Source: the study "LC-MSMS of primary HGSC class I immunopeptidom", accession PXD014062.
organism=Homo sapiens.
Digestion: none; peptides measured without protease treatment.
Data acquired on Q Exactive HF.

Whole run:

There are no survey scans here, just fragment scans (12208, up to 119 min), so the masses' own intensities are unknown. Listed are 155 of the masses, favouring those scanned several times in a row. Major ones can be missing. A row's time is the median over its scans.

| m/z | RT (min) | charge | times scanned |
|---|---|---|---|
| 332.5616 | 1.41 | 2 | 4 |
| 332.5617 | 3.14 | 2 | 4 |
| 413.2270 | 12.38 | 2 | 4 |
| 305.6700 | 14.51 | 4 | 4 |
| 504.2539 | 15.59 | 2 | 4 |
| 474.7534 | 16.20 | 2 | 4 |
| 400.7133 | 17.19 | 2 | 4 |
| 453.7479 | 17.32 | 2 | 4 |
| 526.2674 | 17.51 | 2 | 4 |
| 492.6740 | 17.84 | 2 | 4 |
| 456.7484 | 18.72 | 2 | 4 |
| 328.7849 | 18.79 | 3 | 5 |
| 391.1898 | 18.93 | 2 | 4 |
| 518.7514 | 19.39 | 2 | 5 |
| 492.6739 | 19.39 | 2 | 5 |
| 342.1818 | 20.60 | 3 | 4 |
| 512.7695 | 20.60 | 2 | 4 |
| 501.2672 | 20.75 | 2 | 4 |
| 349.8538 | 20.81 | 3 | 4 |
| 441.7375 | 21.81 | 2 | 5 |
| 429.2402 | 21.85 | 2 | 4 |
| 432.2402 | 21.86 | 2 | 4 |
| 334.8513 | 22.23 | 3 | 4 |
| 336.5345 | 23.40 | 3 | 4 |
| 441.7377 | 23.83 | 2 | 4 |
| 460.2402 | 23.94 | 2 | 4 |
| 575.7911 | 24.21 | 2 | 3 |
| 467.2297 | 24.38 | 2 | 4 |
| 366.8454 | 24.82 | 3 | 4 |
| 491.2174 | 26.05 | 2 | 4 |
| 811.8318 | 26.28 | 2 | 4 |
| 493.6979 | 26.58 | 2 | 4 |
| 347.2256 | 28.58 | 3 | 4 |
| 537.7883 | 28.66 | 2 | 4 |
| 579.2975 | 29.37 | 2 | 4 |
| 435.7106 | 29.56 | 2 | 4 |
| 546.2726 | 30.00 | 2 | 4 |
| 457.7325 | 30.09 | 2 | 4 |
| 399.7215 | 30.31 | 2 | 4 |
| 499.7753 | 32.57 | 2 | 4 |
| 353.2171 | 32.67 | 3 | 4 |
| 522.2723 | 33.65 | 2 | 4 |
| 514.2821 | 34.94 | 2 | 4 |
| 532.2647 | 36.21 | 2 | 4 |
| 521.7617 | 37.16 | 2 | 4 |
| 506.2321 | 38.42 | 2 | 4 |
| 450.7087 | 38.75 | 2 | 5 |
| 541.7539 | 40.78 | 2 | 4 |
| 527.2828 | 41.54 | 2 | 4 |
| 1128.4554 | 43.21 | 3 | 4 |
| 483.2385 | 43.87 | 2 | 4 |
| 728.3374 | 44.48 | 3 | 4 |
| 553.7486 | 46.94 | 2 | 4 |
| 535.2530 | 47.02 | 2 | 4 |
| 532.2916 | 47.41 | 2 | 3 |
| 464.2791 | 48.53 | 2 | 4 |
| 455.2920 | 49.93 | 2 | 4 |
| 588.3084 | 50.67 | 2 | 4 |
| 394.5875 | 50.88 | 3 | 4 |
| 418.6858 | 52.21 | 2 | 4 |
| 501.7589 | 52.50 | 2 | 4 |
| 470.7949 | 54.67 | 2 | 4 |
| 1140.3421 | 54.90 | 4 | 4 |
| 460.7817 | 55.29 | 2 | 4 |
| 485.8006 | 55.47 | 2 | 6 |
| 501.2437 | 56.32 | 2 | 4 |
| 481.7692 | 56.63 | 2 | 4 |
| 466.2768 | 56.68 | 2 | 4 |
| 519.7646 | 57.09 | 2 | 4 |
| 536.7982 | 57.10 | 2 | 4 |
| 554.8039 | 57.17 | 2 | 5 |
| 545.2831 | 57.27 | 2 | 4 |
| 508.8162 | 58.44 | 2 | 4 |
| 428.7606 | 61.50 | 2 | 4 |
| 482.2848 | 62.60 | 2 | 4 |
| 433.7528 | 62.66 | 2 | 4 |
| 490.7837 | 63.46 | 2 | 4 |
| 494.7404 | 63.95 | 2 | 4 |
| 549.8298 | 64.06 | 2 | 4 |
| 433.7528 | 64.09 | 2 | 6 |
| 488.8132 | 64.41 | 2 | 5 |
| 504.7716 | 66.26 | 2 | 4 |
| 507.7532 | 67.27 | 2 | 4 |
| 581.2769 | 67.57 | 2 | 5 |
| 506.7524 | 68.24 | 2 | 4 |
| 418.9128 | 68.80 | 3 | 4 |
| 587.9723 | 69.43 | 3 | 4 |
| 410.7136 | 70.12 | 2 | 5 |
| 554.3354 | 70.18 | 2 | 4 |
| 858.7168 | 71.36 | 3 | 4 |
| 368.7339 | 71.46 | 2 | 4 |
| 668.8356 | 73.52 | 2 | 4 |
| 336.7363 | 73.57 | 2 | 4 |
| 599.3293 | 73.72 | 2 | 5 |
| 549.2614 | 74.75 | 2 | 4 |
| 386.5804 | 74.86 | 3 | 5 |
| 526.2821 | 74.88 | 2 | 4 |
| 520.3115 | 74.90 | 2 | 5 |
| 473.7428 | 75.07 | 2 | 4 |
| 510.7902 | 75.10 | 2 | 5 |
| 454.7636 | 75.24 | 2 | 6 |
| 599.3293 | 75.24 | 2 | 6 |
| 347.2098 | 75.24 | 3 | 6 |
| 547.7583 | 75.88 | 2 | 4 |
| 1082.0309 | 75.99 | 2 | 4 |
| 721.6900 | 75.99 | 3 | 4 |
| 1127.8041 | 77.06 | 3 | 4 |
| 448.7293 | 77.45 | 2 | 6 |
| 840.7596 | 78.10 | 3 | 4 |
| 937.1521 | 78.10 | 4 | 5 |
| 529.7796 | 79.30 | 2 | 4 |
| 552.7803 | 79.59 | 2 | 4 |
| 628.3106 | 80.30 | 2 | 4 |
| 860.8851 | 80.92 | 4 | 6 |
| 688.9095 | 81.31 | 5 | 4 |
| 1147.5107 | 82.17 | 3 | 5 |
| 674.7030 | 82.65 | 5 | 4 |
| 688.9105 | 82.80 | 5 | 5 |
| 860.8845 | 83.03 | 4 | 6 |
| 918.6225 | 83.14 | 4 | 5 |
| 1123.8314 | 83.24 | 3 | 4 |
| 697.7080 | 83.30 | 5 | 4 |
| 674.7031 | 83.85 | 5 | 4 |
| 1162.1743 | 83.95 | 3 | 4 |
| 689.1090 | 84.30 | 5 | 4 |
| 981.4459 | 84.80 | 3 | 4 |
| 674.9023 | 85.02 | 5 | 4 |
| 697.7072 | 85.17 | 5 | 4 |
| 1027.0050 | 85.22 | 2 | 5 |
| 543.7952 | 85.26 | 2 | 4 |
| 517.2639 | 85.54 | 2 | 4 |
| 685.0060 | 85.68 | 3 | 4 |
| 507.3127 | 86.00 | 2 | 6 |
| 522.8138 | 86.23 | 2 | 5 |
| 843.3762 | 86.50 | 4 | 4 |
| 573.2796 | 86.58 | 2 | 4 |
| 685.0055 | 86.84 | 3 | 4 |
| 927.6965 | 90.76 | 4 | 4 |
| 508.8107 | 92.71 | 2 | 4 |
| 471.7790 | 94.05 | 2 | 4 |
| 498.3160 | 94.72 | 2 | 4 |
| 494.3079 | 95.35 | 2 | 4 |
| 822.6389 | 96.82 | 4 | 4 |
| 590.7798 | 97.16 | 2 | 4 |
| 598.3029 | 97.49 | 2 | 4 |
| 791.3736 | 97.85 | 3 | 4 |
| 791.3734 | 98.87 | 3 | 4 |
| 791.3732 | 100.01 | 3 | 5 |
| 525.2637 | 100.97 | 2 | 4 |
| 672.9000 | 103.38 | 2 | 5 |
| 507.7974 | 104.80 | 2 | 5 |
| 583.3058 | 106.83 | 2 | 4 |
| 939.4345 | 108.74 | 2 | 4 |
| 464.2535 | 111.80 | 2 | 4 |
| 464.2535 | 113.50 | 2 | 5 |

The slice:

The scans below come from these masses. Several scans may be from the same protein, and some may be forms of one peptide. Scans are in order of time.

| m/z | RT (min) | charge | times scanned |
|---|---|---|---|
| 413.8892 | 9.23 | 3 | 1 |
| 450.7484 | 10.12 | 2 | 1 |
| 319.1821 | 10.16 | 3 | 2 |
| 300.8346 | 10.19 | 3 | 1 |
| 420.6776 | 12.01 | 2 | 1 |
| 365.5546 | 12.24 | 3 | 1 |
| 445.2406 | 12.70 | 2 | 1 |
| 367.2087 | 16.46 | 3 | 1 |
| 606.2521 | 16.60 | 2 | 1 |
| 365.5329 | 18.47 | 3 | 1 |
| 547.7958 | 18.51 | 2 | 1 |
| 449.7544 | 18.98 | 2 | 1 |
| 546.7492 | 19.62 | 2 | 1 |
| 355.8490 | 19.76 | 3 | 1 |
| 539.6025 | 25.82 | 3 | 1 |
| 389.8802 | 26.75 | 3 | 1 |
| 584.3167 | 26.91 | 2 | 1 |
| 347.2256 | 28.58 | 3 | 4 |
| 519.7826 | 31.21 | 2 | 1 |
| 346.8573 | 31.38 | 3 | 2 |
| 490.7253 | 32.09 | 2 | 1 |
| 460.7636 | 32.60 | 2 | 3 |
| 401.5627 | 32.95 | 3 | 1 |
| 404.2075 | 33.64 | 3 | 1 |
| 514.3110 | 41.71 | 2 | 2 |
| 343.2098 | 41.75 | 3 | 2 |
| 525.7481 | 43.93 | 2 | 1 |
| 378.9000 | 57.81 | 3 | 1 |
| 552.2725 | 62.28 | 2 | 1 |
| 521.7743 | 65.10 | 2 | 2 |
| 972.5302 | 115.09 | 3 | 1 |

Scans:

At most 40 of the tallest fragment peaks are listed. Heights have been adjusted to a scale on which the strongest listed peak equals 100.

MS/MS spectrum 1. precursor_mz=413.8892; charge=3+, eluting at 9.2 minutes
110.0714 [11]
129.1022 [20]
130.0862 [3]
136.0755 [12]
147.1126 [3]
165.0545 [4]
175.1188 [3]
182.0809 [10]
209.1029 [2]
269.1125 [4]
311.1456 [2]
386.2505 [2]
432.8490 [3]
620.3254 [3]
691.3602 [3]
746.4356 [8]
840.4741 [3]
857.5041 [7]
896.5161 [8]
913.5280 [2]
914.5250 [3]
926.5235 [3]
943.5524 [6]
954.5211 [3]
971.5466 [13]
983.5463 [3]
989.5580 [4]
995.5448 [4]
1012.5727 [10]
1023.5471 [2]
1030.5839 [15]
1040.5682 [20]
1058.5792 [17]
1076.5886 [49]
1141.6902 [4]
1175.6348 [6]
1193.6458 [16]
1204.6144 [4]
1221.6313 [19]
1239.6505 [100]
ID: RRKSSGGKGGSY 0.90
Ion assignments: 136.0755 = imm. Y; 182.0809 = y1; 269.1125 = y2; 620.3254 = precursor²⁺; 840.4741 = b8-NH3; 857.5041 = b8; 896.5161 = b9-H2O; 914.5250 = b9; 943.5524 = a10; 954.5211 = b10-NH3; 971.5466 = b10; 1030.5839 = a11; 1040.5682 = b11-H2O; 1058.5792 = b11; 1239.6505 = precursor

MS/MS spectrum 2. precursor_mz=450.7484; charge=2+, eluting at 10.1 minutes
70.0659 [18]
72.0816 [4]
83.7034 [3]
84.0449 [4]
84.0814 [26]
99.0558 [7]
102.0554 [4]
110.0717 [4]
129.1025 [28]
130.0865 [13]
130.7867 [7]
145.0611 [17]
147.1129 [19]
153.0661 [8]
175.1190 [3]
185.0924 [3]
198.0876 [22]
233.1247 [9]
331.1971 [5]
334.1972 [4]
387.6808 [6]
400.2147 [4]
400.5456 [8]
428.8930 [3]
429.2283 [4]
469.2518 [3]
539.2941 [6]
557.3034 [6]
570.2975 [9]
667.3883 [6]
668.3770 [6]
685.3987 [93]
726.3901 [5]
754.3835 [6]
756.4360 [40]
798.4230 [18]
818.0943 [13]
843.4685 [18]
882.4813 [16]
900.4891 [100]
ID: GSAPRTPSK 0.99
Ion assignments: 70.0659 = imm. P; 84.0814 = imm. K-NH3; 129.1025 = y1-H2O; 130.0865 = y1-NH3; 145.0611 = b2; 147.1129 = y1; 185.0924 = int. PS; 198.0876 = b3-H2O; 331.1971 = y3; 334.1972 = y6-H2O²⁺; 469.2518 = b5; 539.2941 = int. PRTPS; 570.2975 = b6; 667.3883 = y6-H2O; 668.3770 = y6-NH3; 685.3987 = y6; 726.3901 = a8; 754.3835 = b8; 756.4360 = y7; 843.4685 = y8; 900.4891 = precursor

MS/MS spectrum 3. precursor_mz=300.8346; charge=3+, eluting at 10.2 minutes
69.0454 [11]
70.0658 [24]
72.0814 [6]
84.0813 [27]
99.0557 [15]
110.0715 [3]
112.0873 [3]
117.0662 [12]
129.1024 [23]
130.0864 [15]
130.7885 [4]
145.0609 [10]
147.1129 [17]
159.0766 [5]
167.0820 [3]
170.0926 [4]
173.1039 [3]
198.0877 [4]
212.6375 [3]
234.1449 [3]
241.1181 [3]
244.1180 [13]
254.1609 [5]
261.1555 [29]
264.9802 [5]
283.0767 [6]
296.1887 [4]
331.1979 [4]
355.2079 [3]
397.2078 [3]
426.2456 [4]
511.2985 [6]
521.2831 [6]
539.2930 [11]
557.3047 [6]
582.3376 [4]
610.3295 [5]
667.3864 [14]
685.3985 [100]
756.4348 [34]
The same neutral mass as scan 2, at another charge and at about the same time. The peaks in common include scan 2's b2, y1, y3, y6 and y7.
ID: GSAPRTPSK 0.99
Ion assignments: 70.0658 = imm. P; 84.0813 = imm. K-NH3; 112.0873 = imm. R-NH3; 117.0662 = a2; 129.1024 = y1-H2O; 130.0864 = y1-NH3; 145.0609 = b2; 147.1129 = y1; 159.0766 = int. SA; 198.0877 = b3-H2O; 234.1449 = y2; 254.1609 = int. PR; 331.1979 = y3; 355.2079 = int. PRT; 426.2456 = int. APRT; 539.2930 = int. PRTPS; 667.3864 = y6-H2O; 685.3985 = y6; 756.4348 = y7

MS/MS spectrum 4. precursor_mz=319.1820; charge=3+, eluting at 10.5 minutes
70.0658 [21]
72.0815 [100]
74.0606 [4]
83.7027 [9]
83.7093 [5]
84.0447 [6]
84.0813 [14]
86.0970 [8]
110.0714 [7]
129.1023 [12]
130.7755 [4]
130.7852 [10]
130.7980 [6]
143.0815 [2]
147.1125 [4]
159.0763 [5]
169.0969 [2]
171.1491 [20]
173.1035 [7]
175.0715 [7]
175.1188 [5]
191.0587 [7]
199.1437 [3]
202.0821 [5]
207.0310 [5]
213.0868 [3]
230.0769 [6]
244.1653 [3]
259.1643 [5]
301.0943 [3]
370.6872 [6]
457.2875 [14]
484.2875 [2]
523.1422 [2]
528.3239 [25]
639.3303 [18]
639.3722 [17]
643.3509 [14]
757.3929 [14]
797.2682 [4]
ID: VVNDAGRPK 0.99
Ion assignments: 70.0658 = imm. P; 72.0815 = imm. V; 74.0606 = y1²⁺; 84.0813 = imm. K-NH3; 129.1023 = y1-H2O; 147.1125 = y1; 171.1491 = a2; 199.1437 = b2; 202.0821 = int. ND-CO; 230.0769 = int. ND; 244.1653 = y2; 370.6872 = y7-NH3²⁺; 457.2875 = y4; 528.3239 = y5; 643.3509 = y6; 757.3929 = y7

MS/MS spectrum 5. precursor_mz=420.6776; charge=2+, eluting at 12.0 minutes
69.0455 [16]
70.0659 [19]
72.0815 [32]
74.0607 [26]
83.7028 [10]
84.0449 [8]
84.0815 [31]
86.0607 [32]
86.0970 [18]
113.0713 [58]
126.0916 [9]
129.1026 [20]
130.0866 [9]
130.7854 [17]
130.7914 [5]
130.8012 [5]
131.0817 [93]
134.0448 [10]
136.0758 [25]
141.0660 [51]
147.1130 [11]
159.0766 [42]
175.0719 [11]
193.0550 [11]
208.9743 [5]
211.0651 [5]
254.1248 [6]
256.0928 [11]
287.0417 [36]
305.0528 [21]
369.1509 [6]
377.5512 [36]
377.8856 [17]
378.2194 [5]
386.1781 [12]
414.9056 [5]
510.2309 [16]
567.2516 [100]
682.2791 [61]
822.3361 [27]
ID: GTDGGRYD 0.98
Ion assignments: 74.0607 = imm. T; 131.0817 = a2; 134.0448 = y1; 136.0758 = imm. Y; 141.0660 = b2-H2O; 159.0766 = b2; 256.0928 = b3-H2O; 386.1781 = int. DGGR; 510.2309 = y4; 567.2516 = y5; 682.2791 = y6

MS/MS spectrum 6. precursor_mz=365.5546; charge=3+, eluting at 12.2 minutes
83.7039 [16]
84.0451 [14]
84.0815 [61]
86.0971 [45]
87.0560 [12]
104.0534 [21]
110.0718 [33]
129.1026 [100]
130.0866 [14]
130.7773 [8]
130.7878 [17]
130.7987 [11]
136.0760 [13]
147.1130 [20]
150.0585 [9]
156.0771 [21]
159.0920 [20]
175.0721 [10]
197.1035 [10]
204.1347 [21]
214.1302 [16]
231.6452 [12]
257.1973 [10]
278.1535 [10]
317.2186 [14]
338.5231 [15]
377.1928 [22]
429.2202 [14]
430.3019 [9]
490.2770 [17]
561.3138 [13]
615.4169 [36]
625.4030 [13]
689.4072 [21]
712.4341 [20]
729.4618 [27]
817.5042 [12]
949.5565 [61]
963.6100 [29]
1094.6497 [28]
ID: GRYLAKKKM 0.99
Ion assignments: 84.0815 = imm. K-NH3; 86.0971 = imm. L/I; 104.0534 = imm. M; 136.0760 = imm. Y; 150.0585 = y1; 197.1035 = b2-NH3; 214.1302 = b2; 278.1535 = y2; 377.1928 = b3; 490.2770 = b4; 561.3138 = b5; 689.4072 = b6; 817.5042 = b7; 1094.6497 = precursor

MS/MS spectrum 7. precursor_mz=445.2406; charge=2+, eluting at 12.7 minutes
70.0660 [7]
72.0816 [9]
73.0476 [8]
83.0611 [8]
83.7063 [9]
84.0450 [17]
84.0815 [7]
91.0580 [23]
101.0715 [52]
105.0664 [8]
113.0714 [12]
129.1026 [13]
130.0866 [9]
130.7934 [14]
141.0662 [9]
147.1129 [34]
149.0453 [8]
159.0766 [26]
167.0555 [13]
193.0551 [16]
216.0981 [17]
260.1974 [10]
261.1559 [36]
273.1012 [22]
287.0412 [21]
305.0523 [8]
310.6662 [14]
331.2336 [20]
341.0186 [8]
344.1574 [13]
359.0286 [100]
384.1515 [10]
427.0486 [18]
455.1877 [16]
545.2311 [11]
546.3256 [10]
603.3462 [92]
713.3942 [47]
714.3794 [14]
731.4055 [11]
ID: ASQGSQALK 0.99
Ion assignments: 84.0450 = imm. Q-NH3; 84.0815 = imm. K-NH3; 101.0715 = imm. Q; 129.1026 = y1-H2O; 130.0866 = y1-NH3; 141.0662 = b2-H2O; 147.1129 = y1; 159.0766 = b2; 260.1974 = y2; 331.2336 = y3; 344.1574 = b4; 546.3256 = y5; 603.3462 = y6; 713.3942 = y7-H2O; 714.3794 = y7-NH3; 731.4055 = y7

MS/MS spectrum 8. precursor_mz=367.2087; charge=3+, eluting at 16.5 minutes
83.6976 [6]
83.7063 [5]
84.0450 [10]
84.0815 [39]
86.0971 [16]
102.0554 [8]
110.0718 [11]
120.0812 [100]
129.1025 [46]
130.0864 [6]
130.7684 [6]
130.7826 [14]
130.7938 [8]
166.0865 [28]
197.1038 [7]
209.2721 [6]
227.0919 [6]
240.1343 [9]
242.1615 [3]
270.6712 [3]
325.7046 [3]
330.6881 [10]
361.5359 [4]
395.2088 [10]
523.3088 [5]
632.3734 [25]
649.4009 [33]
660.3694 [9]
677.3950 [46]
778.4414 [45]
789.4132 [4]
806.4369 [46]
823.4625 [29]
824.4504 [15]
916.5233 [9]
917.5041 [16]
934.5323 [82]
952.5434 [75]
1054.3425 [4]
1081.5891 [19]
ID: GRLRGHEKF 0.99
Ion assignments: 84.0450 = imm. E-H2O; 84.0815 = imm. K-NH3; 86.0971 = imm. L/I; 102.0554 = imm. E; 110.0718 = imm. H; 120.0812 = imm. F; 166.0865 = y1; 197.1038 = b2-NH3; 242.1615 = b4²⁺; 270.6712 = b5²⁺; 330.6881 = b6-NH3²⁺; 361.5359 = precursor-NH3³⁺; 395.2088 = b7-NH3²⁺; 523.3088 = b5-NH3; 649.4009 = a6; 660.3694 = b6-NH3; 677.3950 = b6; 778.4414 = a7; 789.4132 = b7-NH3; 806.4369 = b7; 916.5233 = b8-H2O; 917.5041 = b8-NH3; 934.5323 = b8

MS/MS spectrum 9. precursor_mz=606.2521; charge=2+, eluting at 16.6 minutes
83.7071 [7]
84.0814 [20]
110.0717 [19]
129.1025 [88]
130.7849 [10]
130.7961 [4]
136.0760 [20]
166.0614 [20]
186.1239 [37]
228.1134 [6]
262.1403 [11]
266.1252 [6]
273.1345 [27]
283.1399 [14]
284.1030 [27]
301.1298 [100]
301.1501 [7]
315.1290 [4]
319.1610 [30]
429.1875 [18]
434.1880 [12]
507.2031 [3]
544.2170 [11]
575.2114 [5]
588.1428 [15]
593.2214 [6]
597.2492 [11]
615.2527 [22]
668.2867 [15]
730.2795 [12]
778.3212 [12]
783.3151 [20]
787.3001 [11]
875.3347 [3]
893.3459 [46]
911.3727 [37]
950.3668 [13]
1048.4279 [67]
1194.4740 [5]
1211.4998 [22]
ID: HDQYAYDGKD 0.99
Ion assignments: 84.0814 = imm. K-NH3; 110.0717 = imm. H; 136.0760 = imm. Y; 262.1403 = y2; 301.1501 = y3-H2O; 319.1610 = y3; 434.1880 = y4; 544.2170 = b4; 597.2492 = y5; 615.2527 = b5; 668.2867 = y6; 778.3212 = b6; 875.3347 = b7-H2O; 893.3459 = b7; 950.3668 = b8; 1211.4998 = precursor

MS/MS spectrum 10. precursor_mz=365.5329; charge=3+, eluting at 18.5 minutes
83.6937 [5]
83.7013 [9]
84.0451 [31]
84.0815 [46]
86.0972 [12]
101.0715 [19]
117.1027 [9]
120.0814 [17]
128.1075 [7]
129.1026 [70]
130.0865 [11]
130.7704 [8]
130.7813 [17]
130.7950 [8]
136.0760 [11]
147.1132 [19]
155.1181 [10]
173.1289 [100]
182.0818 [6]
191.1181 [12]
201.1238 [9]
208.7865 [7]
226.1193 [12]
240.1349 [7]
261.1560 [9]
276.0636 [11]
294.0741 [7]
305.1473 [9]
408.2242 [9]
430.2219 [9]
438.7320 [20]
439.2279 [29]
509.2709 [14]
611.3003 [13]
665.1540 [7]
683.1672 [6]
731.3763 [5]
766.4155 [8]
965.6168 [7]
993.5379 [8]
ID: TVQEKTFNK 0.99
Ion assignments: 84.0451 = imm. E-H2O; 84.0815 = imm. K-NH3; 101.0715 = imm. Q; 120.0814 = imm. F; 129.1026 = y1-H2O; 130.0865 = y1-NH3; 147.1132 = y1; 173.1289 = a2; 201.1238 = b2; 261.1560 = y2; 408.2242 = y3; 438.7320 = y7-H2O²⁺; 439.2279 = y7-NH3²⁺; 509.2709 = y4; 766.4155 = y6; 993.5379 = y8

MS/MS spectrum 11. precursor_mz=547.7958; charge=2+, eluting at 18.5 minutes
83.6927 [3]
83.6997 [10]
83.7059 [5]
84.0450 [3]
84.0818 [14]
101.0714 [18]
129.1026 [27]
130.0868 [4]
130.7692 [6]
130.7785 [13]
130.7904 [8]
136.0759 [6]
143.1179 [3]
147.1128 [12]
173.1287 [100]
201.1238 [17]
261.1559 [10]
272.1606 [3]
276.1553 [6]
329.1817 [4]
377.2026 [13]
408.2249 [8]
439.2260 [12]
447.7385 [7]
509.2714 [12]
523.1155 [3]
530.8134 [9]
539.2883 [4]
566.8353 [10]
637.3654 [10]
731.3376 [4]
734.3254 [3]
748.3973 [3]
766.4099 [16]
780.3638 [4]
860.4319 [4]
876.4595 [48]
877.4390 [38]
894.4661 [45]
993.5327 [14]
Same neutral mass as scan 10, in a different charge state and at about the same time. Shared peaks include scan 10's b2, y1, y2, y3, y4, y6 and y8.
ID: TVQEKTFNK 0.99
Ion assignments: 84.0450 = imm. E-H2O; 84.0818 = imm. K-NH3; 101.0714 = imm. Q; 129.1026 = y1-H2O; 130.0868 = y1-NH3; 147.1128 = y1; 173.1287 = a2; 201.1238 = b2; 261.1559 = y2; 329.1817 = b3; 408.2249 = y3; 439.2260 = y7-NH3²⁺; 447.7385 = y7²⁺; 509.2714 = y4; 539.2883 = precursor-NH3²⁺; 637.3654 = y5; 748.3973 = y6-H2O; 766.4099 = y6; 876.4595 = y7-H2O; 877.4390 = y7-NH3; 894.4661 = y7; 993.5327 = y8

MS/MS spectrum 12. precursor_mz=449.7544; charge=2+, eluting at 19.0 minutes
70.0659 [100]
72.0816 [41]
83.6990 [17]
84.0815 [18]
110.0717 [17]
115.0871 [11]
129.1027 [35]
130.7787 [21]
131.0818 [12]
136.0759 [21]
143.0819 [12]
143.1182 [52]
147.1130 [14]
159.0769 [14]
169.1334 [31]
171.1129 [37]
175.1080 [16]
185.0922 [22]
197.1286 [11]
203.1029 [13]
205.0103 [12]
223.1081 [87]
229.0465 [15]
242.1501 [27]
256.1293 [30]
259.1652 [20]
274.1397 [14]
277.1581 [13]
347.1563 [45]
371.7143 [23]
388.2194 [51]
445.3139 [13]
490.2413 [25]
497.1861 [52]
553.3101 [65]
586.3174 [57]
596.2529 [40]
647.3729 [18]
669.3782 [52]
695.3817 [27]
ID: AVAAPTPSGK 0.99
Ion assignments: 70.0659 = imm. P; 72.0816 = imm. V; 84.0815 = imm. K-NH3; 129.1027 = y1-H2O; 143.1182 = a2; 147.1130 = y1; 171.1129 = b2; 242.1501 = b3; 274.1397 = y3-NH3; 388.2194 = y4; 586.3174 = y6

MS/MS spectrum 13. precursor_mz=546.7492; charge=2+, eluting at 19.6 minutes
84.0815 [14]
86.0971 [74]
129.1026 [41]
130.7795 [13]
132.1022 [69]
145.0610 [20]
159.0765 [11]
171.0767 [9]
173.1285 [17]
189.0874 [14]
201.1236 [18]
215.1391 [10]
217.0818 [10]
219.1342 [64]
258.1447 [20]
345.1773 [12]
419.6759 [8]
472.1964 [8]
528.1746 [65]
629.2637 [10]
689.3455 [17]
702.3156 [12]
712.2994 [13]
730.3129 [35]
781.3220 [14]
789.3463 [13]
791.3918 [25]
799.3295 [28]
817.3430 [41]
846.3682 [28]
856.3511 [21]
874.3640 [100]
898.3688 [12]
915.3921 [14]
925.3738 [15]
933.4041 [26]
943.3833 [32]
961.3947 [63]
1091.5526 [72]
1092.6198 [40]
ID: GEDRGGGTSGSL 0.99
Ion assignments: 86.0971 = imm. L/I; 132.1022 = y1; 145.0610 = int. SG; 159.0765 = a2; 171.0767 = int. TS-H2O; 189.0874 = int. TS; 201.1236 = y2-H2O; 219.1342 = y2; 258.1447 = y3-H2O; 345.1773 = y4-H2O; 472.1964 = b11-H2O²⁺; 629.2637 = b7; 702.3156 = a8; 712.2994 = b8-H2O; 730.3129 = b8; 789.3463 = a9; 791.3918 = y9; 799.3295 = b9-H2O; 817.3430 = b9; 846.3682 = a10; 856.3511 = b10-H2O; 874.3640 = b10; 933.4041 = a11; 943.3833 = b11-H2O; 961.3947 = b11

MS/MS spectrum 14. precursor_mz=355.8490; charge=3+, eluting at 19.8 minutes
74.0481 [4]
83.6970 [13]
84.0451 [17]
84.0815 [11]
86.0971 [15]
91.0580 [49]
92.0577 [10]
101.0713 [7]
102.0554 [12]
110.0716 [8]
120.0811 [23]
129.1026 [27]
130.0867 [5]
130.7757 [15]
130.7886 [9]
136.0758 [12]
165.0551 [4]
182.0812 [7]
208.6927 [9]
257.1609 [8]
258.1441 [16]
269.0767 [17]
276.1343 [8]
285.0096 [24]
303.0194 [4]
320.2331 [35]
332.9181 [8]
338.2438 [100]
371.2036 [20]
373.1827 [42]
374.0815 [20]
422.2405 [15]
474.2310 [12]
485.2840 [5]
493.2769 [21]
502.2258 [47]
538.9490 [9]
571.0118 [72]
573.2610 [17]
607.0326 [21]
ID: RTDEAAFQK 0.99
Ion assignments: 84.0451 = imm. E-H2O; 84.0815 = imm. K-NH3; 101.0713 = imm. Q; 102.0554 = imm. E; 120.0811 = imm. F; 129.1026 = y1-H2O; 130.0867 = y1-NH3; 257.1609 = y2-H2O; 258.1441 = y2-NH3; 373.1827 = b3; 422.2405 = y3; 474.2310 = a4; 493.2769 = y4; 502.2258 = b4; 573.2610 = b5

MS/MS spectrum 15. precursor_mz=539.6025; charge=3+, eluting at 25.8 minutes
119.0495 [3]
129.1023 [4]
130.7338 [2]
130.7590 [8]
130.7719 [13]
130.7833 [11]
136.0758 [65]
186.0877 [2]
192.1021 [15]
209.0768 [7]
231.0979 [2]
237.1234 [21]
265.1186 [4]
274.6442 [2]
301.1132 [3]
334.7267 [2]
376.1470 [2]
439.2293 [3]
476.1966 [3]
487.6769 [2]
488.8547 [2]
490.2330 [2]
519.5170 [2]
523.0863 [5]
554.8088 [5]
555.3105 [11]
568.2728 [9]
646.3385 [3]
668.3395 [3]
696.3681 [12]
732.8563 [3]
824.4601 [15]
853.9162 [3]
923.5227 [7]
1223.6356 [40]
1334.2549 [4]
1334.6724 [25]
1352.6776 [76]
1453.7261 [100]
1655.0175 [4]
ID: YTEDGQVKKETRY 0.99
Ion assignments: 136.0758 = imm. Y; 186.0877 = int. GQ; 231.0979 = int. TE; 237.1234 = a2; 265.1186 = b2; 301.1132 = int. DGQ; 376.1470 = b3-H2O; 439.2293 = y3; 554.8088 = y9²⁺; 568.2728 = y4; 696.3681 = y5; 824.4601 = y6; 923.5227 = y7; 1223.6356 = y10; 1334.6724 = y11-H2O; 1352.6776 = y11; 1453.7261 = y12

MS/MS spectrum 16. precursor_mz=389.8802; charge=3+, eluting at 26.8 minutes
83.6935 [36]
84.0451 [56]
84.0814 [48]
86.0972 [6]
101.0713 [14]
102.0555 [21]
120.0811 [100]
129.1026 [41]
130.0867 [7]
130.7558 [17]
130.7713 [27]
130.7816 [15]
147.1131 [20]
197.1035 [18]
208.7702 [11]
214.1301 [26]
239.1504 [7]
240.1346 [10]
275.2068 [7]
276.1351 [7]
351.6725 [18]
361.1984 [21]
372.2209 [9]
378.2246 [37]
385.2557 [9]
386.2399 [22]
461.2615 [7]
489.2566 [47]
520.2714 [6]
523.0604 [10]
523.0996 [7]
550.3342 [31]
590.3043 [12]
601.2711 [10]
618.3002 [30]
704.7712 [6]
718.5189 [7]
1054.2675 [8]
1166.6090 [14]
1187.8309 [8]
ID: GRFQEFQKK 0.99
Ion assignments: 84.0451 = imm. E-H2O; 84.0814 = imm. K-NH3; 101.0713 = imm. Q; 102.0555 = imm. E; 120.0811 = imm. F; 129.1026 = y1-H2O; 130.0867 = y1-NH3; 147.1131 = y1; 197.1035 = b2-NH3; 214.1301 = b2; 275.2068 = y2; 276.1351 = int. FQ; 361.1984 = b3; 385.2557 = y3-H2O; 386.2399 = y3-NH3; 461.2615 = a4; 489.2566 = b4; 550.3342 = y4; 590.3043 = a5; 601.2711 = b5-NH3; 618.3002 = b5

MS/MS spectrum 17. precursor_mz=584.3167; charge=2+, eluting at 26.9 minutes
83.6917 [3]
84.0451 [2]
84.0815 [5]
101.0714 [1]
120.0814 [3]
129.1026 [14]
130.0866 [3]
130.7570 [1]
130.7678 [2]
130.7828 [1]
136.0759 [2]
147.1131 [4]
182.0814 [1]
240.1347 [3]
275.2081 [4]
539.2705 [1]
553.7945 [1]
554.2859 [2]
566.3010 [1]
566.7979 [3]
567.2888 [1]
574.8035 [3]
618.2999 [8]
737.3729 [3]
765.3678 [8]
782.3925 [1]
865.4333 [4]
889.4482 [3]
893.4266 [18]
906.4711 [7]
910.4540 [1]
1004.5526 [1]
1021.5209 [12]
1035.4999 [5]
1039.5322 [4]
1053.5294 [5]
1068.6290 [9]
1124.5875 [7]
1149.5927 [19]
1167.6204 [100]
The same neutral mass as scan 16, at another charge and at about the same time. The peaks in common include that scan's b5, y1 and y2.
ID: GRFQEFQKK 0.99
Ion assignments: 84.0451 = imm. E-H2O; 84.0815 = imm. K-NH3; 101.0714 = imm. Q; 120.0814 = imm. F; 129.1026 = y1-H2O; 130.0866 = y1-NH3; 147.1131 = y1; 275.2081 = y2; 618.2999 = b5; 737.3729 = a6; 765.3678 = b6; 865.4333 = a7; 893.4266 = b7; 1021.5209 = b8; 1167.6204 = precursor

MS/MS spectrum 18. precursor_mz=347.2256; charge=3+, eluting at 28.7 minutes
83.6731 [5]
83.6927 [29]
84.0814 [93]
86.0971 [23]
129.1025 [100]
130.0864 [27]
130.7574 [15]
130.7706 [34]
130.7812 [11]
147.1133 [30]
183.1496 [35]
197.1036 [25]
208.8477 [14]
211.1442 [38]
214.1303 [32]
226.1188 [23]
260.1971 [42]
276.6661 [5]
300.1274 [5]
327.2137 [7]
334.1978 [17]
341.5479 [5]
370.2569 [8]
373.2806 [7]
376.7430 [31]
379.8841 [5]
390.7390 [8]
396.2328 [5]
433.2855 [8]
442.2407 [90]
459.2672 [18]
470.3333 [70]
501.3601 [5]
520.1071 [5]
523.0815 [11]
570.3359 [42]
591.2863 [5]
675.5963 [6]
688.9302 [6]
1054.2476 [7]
ID: GRIDKPILK 0.99
Ion assignments: 84.0814 = imm. K-NH3; 86.0971 = imm. L/I; 129.1025 = y1-H2O; 130.0864 = y1-NH3; 147.1133 = y1; 183.1496 = int. PI-CO; 197.1036 = b2-NH3; 211.1442 = int. PI; 214.1303 = b2; 260.1971 = y2; 276.6661 = b5-H2O²⁺; 327.2137 = b3; 334.1978 = b6²⁺; 341.5479 = precursor-NH3³⁺; 373.2806 = y3; 390.7390 = b7²⁺; 442.2407 = b4; 470.3333 = y4; 570.3359 = b5

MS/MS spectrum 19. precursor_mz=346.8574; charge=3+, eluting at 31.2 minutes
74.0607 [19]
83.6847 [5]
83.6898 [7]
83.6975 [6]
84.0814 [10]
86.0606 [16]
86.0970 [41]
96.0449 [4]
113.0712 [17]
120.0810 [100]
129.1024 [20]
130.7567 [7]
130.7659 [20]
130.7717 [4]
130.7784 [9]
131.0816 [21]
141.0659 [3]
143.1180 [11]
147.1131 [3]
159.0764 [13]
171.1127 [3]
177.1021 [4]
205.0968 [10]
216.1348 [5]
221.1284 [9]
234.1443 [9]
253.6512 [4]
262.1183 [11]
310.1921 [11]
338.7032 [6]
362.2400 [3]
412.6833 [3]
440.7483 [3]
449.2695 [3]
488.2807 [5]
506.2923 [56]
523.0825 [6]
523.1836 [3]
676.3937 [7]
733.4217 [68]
ID: GTFGGLGSKSK 0.99
Ion assignments: 74.0607 = y1²⁺; 84.0814 = imm. K-NH3; 86.0970 = imm. L/I; 120.0810 = imm. F; 129.1024 = y1-H2O; 131.0816 = a2; 141.0659 = b2-H2O; 143.1180 = int. GL-CO; 147.1131 = y1; 159.0764 = b2; 171.1127 = int. GL; 177.1021 = int. FG-CO; 205.0968 = int. FG; 216.1348 = y2-H2O; 234.1443 = y2; 253.6512 = y5²⁺; 262.1183 = int. FGG; 310.1921 = y6²⁺; 338.7032 = y7²⁺; 362.2400 = y3; 440.7483 = y9²⁺; 449.2695 = y4; 488.2807 = y5-H2O; 506.2923 = y5; 676.3937 = y7; 733.4217 = y8

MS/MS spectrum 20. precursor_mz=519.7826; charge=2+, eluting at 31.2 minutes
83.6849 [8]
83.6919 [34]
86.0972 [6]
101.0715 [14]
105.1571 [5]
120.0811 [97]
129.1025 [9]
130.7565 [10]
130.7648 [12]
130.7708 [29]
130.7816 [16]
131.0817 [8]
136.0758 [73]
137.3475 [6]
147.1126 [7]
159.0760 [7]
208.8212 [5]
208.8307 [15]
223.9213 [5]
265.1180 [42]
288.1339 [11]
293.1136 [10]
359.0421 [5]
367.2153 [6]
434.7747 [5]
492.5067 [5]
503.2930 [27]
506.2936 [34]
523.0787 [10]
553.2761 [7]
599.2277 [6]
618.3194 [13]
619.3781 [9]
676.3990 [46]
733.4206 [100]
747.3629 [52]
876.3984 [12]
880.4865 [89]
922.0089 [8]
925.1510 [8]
Same neutral mass as scan 19, at another charge and at about the same time. Shared peaks include scan 19's b2, y1, y5, y7 and y8.
ID: GTFGGLGSKSK 0.99
Ion assignments: 86.0972 = imm. L/I; 120.0811 = imm. F; 129.1025 = y1-H2O; 131.0817 = a2; 147.1126 = y1; 159.0760 = b2; 288.1339 = b3-H2O; 367.2153 = y8²⁺; 506.2936 = y5; 619.3781 = y6; 676.3990 = y7; 733.4206 = y8; 880.4865 = y9

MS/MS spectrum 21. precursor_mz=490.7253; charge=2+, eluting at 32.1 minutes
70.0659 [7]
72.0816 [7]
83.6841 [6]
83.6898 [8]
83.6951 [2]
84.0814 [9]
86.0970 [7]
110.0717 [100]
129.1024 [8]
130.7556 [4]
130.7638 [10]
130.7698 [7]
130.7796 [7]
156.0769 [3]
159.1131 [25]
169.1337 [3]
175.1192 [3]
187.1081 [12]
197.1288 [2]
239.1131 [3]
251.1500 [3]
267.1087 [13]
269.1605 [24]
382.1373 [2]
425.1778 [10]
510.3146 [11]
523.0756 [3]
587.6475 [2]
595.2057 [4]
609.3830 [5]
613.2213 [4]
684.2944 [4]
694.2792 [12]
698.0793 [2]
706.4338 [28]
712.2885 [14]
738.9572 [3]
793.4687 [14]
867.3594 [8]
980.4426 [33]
ID: HEDSGSVHL 0.99
Ion assignments: 72.0816 = imm. V; 86.0970 = imm. L/I; 110.0717 = imm. H; 159.1131 = int. SV-CO; 187.1081 = int. SV; 239.1131 = a2; 251.1500 = y2-H2O; 267.1087 = b2; 269.1605 = y2; 382.1373 = b3; 425.1778 = b8²⁺; 595.2057 = b6-H2O; 613.2213 = b6; 684.2944 = a7; 694.2792 = b7-H2O; 712.2885 = b7; 980.4426 = precursor

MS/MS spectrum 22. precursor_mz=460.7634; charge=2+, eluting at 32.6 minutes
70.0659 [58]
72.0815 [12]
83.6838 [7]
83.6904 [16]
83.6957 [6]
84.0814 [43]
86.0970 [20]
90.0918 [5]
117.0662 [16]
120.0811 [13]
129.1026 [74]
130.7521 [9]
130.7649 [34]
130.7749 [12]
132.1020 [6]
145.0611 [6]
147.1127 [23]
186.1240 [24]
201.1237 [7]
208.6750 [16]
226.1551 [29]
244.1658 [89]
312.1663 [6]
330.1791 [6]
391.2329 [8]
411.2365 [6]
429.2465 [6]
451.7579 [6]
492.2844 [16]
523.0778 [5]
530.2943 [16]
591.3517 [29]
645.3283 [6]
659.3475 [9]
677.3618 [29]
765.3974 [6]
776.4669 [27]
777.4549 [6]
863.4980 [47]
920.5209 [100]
ID: GSGKVTFPK 0.99
Ion assignments: 70.0659 = imm. P; 72.0815 = imm. V; 84.0814 = imm. K-NH3; 117.0662 = a2; 120.0811 = imm. F; 129.1026 = y1-H2O; 145.0611 = b2; 147.1127 = y1; 186.1240 = int. GK; 201.1237 = int. VT; 226.1551 = y2-H2O; 244.1658 = y2; 312.1663 = b4-H2O; 330.1791 = b4; 391.2329 = y3; 411.2365 = b5-H2O; 429.2465 = b5; 451.7579 = precursor-H2O²⁺; 492.2844 = y4; 530.2943 = b6; 591.3517 = y5; 659.3475 = b7-H2O; 677.3618 = b7; 776.4669 = y7; 863.4980 = y8; 920.5209 = precursor

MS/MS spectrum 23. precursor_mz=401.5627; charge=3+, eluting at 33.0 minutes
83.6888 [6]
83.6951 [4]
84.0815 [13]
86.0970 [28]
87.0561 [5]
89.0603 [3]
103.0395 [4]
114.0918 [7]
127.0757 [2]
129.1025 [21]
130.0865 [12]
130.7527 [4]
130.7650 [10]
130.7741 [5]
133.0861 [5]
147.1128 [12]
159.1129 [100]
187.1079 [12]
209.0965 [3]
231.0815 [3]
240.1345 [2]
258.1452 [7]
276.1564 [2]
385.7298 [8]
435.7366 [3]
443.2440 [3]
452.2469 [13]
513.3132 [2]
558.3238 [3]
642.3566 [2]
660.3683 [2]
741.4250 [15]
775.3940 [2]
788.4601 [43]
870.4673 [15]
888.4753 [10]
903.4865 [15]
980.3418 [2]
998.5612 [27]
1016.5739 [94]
ID: SVIDDRLKEK 0.99
Ion assignments: 84.0815 = imm. K-NH3; 86.0970 = imm. L/I; 129.1025 = y1-H2O; 130.0865 = y1-NH3; 147.1128 = y1; 159.1129 = a2; 187.1079 = b2; 258.1452 = y2-H2O; 276.1564 = y2; 385.7298 = y6-H2O²⁺; 443.2440 = y7-H2O²⁺; 452.2469 = y7²⁺; 513.3132 = int. DRLK; 558.3238 = y9²⁺; 788.4601 = y6; 903.4865 = y7; 998.5612 = y8-H2O; 1016.5739 = y8

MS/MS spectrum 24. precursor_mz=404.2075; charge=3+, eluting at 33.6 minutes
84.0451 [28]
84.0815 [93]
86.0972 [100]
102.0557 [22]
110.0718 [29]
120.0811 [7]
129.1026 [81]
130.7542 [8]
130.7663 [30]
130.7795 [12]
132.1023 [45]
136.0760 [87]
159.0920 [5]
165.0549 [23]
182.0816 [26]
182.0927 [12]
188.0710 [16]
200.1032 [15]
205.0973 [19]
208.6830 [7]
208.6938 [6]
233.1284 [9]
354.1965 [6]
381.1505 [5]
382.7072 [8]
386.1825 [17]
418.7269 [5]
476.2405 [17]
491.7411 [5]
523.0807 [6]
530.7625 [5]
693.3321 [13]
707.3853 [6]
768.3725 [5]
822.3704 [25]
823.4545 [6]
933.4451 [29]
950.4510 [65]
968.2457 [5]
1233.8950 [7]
ID: KELQAHGADEL 0.90
Ion assignments: 84.0451 = imm. E-H2O; 84.0815 = imm. K-NH3; 86.0972 = imm. L/I; 102.0557 = imm. E; 110.0718 = imm. H; 132.1023 = y1; 354.1965 = b6²⁺; 381.1505 = int. HGAD; 382.7072 = b7²⁺; 707.3853 = b6; 822.3704 = y8-H2O; 933.4451 = b9-NH3

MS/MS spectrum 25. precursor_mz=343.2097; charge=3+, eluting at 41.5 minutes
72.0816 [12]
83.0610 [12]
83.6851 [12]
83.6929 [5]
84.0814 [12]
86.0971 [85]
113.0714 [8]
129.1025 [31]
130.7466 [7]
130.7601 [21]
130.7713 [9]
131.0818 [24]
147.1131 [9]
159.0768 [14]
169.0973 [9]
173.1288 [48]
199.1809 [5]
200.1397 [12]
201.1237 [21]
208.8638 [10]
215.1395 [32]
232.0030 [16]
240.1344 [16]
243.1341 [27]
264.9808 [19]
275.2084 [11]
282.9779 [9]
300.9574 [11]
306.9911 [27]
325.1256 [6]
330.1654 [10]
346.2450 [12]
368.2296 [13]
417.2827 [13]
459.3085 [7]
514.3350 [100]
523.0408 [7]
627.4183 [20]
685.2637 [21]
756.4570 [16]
ID: ASLELPAAKK 0.99
Ion assignments: 84.0814 = imm. K-NH3; 86.0971 = imm. L/I; 129.1025 = y1-H2O; 131.0818 = a2; 147.1131 = y1; 159.0768 = b2; 240.1344 = int. PAA; 275.2084 = y2; 330.1654 = int. SLE; 346.2450 = y3; 368.2296 = int. PAAK; 417.2827 = y4; 514.3350 = y5; 627.4183 = y6; 756.4570 = y7

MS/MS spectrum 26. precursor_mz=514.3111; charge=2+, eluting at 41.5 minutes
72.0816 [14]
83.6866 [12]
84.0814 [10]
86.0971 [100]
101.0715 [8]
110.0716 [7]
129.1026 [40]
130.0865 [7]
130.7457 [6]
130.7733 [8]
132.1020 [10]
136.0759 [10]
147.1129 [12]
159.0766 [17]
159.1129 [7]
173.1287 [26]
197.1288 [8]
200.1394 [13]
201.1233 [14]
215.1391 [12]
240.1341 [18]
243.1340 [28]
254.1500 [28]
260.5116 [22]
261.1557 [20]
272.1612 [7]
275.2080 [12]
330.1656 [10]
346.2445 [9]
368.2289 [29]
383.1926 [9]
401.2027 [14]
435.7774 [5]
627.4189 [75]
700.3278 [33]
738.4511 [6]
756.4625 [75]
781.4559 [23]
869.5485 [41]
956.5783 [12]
Same neutral mass as scan 25, at another charge and at about the same time. Shared peaks include scan 25's b2, y1, y2, y3, y6 and y7.
ID: ASLELPAAKK 0.99
Ion assignments: 84.0814 = imm. K-NH3; 86.0971 = imm. L/I; 129.1026 = y1-H2O; 130.0865 = y1-NH3; 147.1129 = y1; 159.0766 = b2; 173.1287 = int. SL-CO; 200.1394 = int. AK; 201.1233 = int. SL; 215.1391 = int. LE-CO; 240.1341 = int. PAA; 243.1340 = int. LE; 254.1500 = b3-H2O; 272.1612 = b3; 275.2080 = y2; 330.1656 = int. SLE; 346.2445 = y3; 368.2289 = int. PAAK; 383.1926 = b4-H2O; 401.2027 = b4; 627.4189 = y6; 738.4511 = y7-H2O; 756.4625 = y7; 869.5485 = y8; 956.5783 = y9

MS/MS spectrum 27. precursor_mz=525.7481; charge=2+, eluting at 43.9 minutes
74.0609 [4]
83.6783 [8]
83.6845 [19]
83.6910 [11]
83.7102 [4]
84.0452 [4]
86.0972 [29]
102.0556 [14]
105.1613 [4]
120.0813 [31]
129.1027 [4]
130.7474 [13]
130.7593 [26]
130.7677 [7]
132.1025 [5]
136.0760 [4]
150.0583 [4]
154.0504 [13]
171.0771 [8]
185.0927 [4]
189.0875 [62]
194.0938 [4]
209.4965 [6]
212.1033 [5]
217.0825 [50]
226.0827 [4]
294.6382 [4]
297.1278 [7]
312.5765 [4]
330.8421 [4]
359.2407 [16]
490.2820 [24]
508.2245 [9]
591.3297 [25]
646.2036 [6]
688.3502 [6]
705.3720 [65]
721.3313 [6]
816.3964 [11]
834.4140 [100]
ID: SEENTMRAL 0.99
Ion assignments: 74.0609 = imm. T; 84.0452 = imm. E-H2O; 86.0972 = imm. L/I; 102.0556 = imm. E; 132.1025 = y1; 189.0875 = a2; 217.0825 = b2; 359.2407 = y3; 490.2820 = y4; 591.3297 = y5; 688.3502 = y6-NH3; 705.3720 = y6; 834.4140 = y7

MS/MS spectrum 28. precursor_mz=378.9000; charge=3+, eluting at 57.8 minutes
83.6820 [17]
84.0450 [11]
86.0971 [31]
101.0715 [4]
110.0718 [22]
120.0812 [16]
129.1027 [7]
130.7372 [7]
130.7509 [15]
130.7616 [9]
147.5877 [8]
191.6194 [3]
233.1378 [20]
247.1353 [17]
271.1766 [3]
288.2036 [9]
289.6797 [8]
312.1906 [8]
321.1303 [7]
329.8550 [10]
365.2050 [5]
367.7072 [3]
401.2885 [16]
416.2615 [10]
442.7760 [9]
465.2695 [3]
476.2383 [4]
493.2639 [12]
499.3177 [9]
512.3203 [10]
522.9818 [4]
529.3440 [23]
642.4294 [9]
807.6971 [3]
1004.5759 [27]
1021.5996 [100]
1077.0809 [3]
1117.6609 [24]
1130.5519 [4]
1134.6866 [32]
ID: HRAQLQIRI 0.99
Ion assignments: 84.0450 = imm. Q-NH3; 86.0971 = imm. L/I; 101.0715 = imm. Q; 110.0718 = imm. H; 147.5877 = b2²⁺; 247.1353 = b4²⁺; 271.1766 = y2-NH3; 288.2036 = y2; 365.2050 = b3; 367.7072 = b6²⁺; 401.2885 = y3; 465.2695 = a4; 476.2383 = b4-NH3; 493.2639 = b4; 499.3177 = y8²⁺; 512.3203 = y4-NH3; 529.3440 = y4; 642.4294 = y5; 1134.6866 = precursor

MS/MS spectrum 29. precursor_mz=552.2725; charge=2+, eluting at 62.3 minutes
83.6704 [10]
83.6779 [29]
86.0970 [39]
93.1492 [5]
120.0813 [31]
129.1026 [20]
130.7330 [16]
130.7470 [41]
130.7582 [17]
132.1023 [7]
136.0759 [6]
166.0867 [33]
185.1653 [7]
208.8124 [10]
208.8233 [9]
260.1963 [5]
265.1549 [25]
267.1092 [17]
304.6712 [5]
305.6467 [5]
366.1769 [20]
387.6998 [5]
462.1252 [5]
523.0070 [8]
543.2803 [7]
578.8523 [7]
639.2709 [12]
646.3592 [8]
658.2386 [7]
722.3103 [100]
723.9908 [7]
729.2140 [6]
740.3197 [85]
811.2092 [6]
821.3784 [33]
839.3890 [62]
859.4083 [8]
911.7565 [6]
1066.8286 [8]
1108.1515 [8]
ID: HEVSGETVVF 0.99
Ion assignments: 120.0813 = imm. F; 166.0867 = y1; 265.1549 = y2; 267.1092 = b2; 366.1769 = b3; 639.2709 = b6; 722.3103 = b7-H2O; 740.3197 = b7; 821.3784 = b8-H2O; 839.3890 = b8

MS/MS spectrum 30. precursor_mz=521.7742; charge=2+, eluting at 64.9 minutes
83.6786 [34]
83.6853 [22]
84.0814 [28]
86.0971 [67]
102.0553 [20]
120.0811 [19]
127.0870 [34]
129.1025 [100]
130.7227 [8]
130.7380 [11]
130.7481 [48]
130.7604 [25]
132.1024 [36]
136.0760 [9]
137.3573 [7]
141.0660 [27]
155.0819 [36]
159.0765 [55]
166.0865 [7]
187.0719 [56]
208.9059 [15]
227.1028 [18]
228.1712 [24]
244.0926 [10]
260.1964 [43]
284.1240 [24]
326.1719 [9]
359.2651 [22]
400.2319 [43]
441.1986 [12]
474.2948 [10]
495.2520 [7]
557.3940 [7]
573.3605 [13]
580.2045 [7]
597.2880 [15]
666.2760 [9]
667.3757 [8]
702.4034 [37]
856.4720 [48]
ID: GEGPEVDVKL 0.99
Ion assignments: 84.0814 = imm. K-NH3; 86.0971 = imm. L/I; 102.0553 = imm. E; 127.0870 = int. GP-CO; 132.1024 = y1; 155.0819 = int. GP; 159.0765 = a2; 187.0719 = b2; 227.1028 = int. PE; 228.1712 = int. VK; 244.0926 = b3; 260.1964 = y2; 284.1240 = int. EGP; 326.1719 = int. PEV; 359.2651 = y3; 400.2319 = y7²⁺; 441.1986 = int. PEVD; 474.2948 = y4; 573.3605 = y5; 666.2760 = b7-H2O; 702.4034 = y6; 856.4720 = y8

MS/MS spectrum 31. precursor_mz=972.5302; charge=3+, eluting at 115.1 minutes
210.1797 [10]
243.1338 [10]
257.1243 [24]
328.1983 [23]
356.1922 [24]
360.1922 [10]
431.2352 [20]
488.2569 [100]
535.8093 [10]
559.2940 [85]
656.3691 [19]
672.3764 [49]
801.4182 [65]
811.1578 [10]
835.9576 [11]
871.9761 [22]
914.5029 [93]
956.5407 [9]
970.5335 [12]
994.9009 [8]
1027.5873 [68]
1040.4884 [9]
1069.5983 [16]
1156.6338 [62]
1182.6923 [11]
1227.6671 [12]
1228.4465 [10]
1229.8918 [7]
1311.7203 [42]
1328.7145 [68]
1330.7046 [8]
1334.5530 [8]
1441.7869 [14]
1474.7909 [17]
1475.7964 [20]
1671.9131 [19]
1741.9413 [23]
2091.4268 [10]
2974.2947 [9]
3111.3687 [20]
ID: unidentified

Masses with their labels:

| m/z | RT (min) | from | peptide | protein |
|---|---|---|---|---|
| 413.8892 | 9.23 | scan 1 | RRKSSGGKGGSY | HLA-B |
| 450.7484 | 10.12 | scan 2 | GSAPRTPSK | PRC1 |
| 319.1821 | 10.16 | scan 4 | VVNDAGRPK | HSPA8 |
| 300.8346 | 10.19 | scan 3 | GSAPRTPSK | PRC1 |
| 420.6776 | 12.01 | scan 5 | GTDGGRYD | SEC23IP |
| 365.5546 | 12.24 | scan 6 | GRYLAKKKM | ECPAS |
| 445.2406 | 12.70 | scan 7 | ASQGSQALK | C1orf198 |
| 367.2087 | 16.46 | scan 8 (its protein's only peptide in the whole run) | GRLRGHEKF | ITGA6 (rests on one peptide) |
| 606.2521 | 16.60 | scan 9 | HDQYAYDGKD | HLA-B |
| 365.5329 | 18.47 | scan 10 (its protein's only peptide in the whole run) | TVQEKTFNK | SMARCAD1 (rests on one peptide) |
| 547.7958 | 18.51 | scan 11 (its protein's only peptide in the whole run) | TVQEKTFNK | SMARCAD1 (rests on one peptide) |
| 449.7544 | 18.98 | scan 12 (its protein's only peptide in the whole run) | AVAAPTPSGK | ZNF316 (rests on one peptide) |
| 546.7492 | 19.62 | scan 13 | GEDRGGGTSGSL | NIPBL |
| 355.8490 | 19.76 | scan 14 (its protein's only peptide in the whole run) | RTDEAAFQK | S100A4 (rests on one peptide) |
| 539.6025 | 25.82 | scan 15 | YTEDGQVKKETRY | TMEM43 |
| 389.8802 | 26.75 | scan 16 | GRFQEFQKK | IFIT1 |
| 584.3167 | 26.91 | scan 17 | GRFQEFQKK | IFIT1 |
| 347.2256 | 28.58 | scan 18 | GRIDKPILK | RPL8 |
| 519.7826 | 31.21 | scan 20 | GTFGGLGSKSK | AHNAK |
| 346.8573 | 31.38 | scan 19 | GTFGGLGSKSK | AHNAK |
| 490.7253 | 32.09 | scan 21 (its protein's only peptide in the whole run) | HEDSGSVHL | MEIS3P1 (or a close relative) (rests on one peptide) |
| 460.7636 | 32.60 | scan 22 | GSGKVTFPK | AHNAK |
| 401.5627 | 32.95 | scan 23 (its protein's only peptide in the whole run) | SVIDDRLKEK | ATP6V0D1 (rests on one peptide) |
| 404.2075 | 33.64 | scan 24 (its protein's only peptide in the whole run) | KELQAHGADEL | ARPC2 (rests on one peptide) |
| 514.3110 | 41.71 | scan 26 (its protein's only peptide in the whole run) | ASLELPAAKK | CHORDC1 (rests on one peptide) |
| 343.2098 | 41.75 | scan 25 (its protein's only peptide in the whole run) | ASLELPAAKK | CHORDC1 (rests on one peptide) |
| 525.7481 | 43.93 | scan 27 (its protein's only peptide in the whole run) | SEENTMRAL | FAP (rests on one peptide) |
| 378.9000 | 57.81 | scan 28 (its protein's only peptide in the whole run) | HRAQLQIRI | REC8 (rests on one peptide) |
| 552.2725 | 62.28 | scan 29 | HEVSGETVVF | ECPAS |
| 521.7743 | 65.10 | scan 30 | GEGPEVDVKL | AHNAK |
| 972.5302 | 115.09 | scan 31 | not assigned | - |

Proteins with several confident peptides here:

- Scans 1 and 9: 2 peptides of HLA class I histocompatibility antigen, B alpha chain (HLA-B, P01889). These scans cover residues 137-146 and 333-344 of its 362 residues.
- Scans 6 and 29: 2 peptides of Proteasome adapter and scaffold protein ECM29 (ECPAS, Q5VYK3). These scans cover residues 761-769 and 1040-1049 of its 1845 residues.
- Scans 19, 20, 22 and 30: 3 peptides of Neuroblast differentiation-associated protein AHNAK (AHNAK, Q09666). These scans cover residues 1397-1406, 5652-5660 and 5823-5833 of its 5890 residues.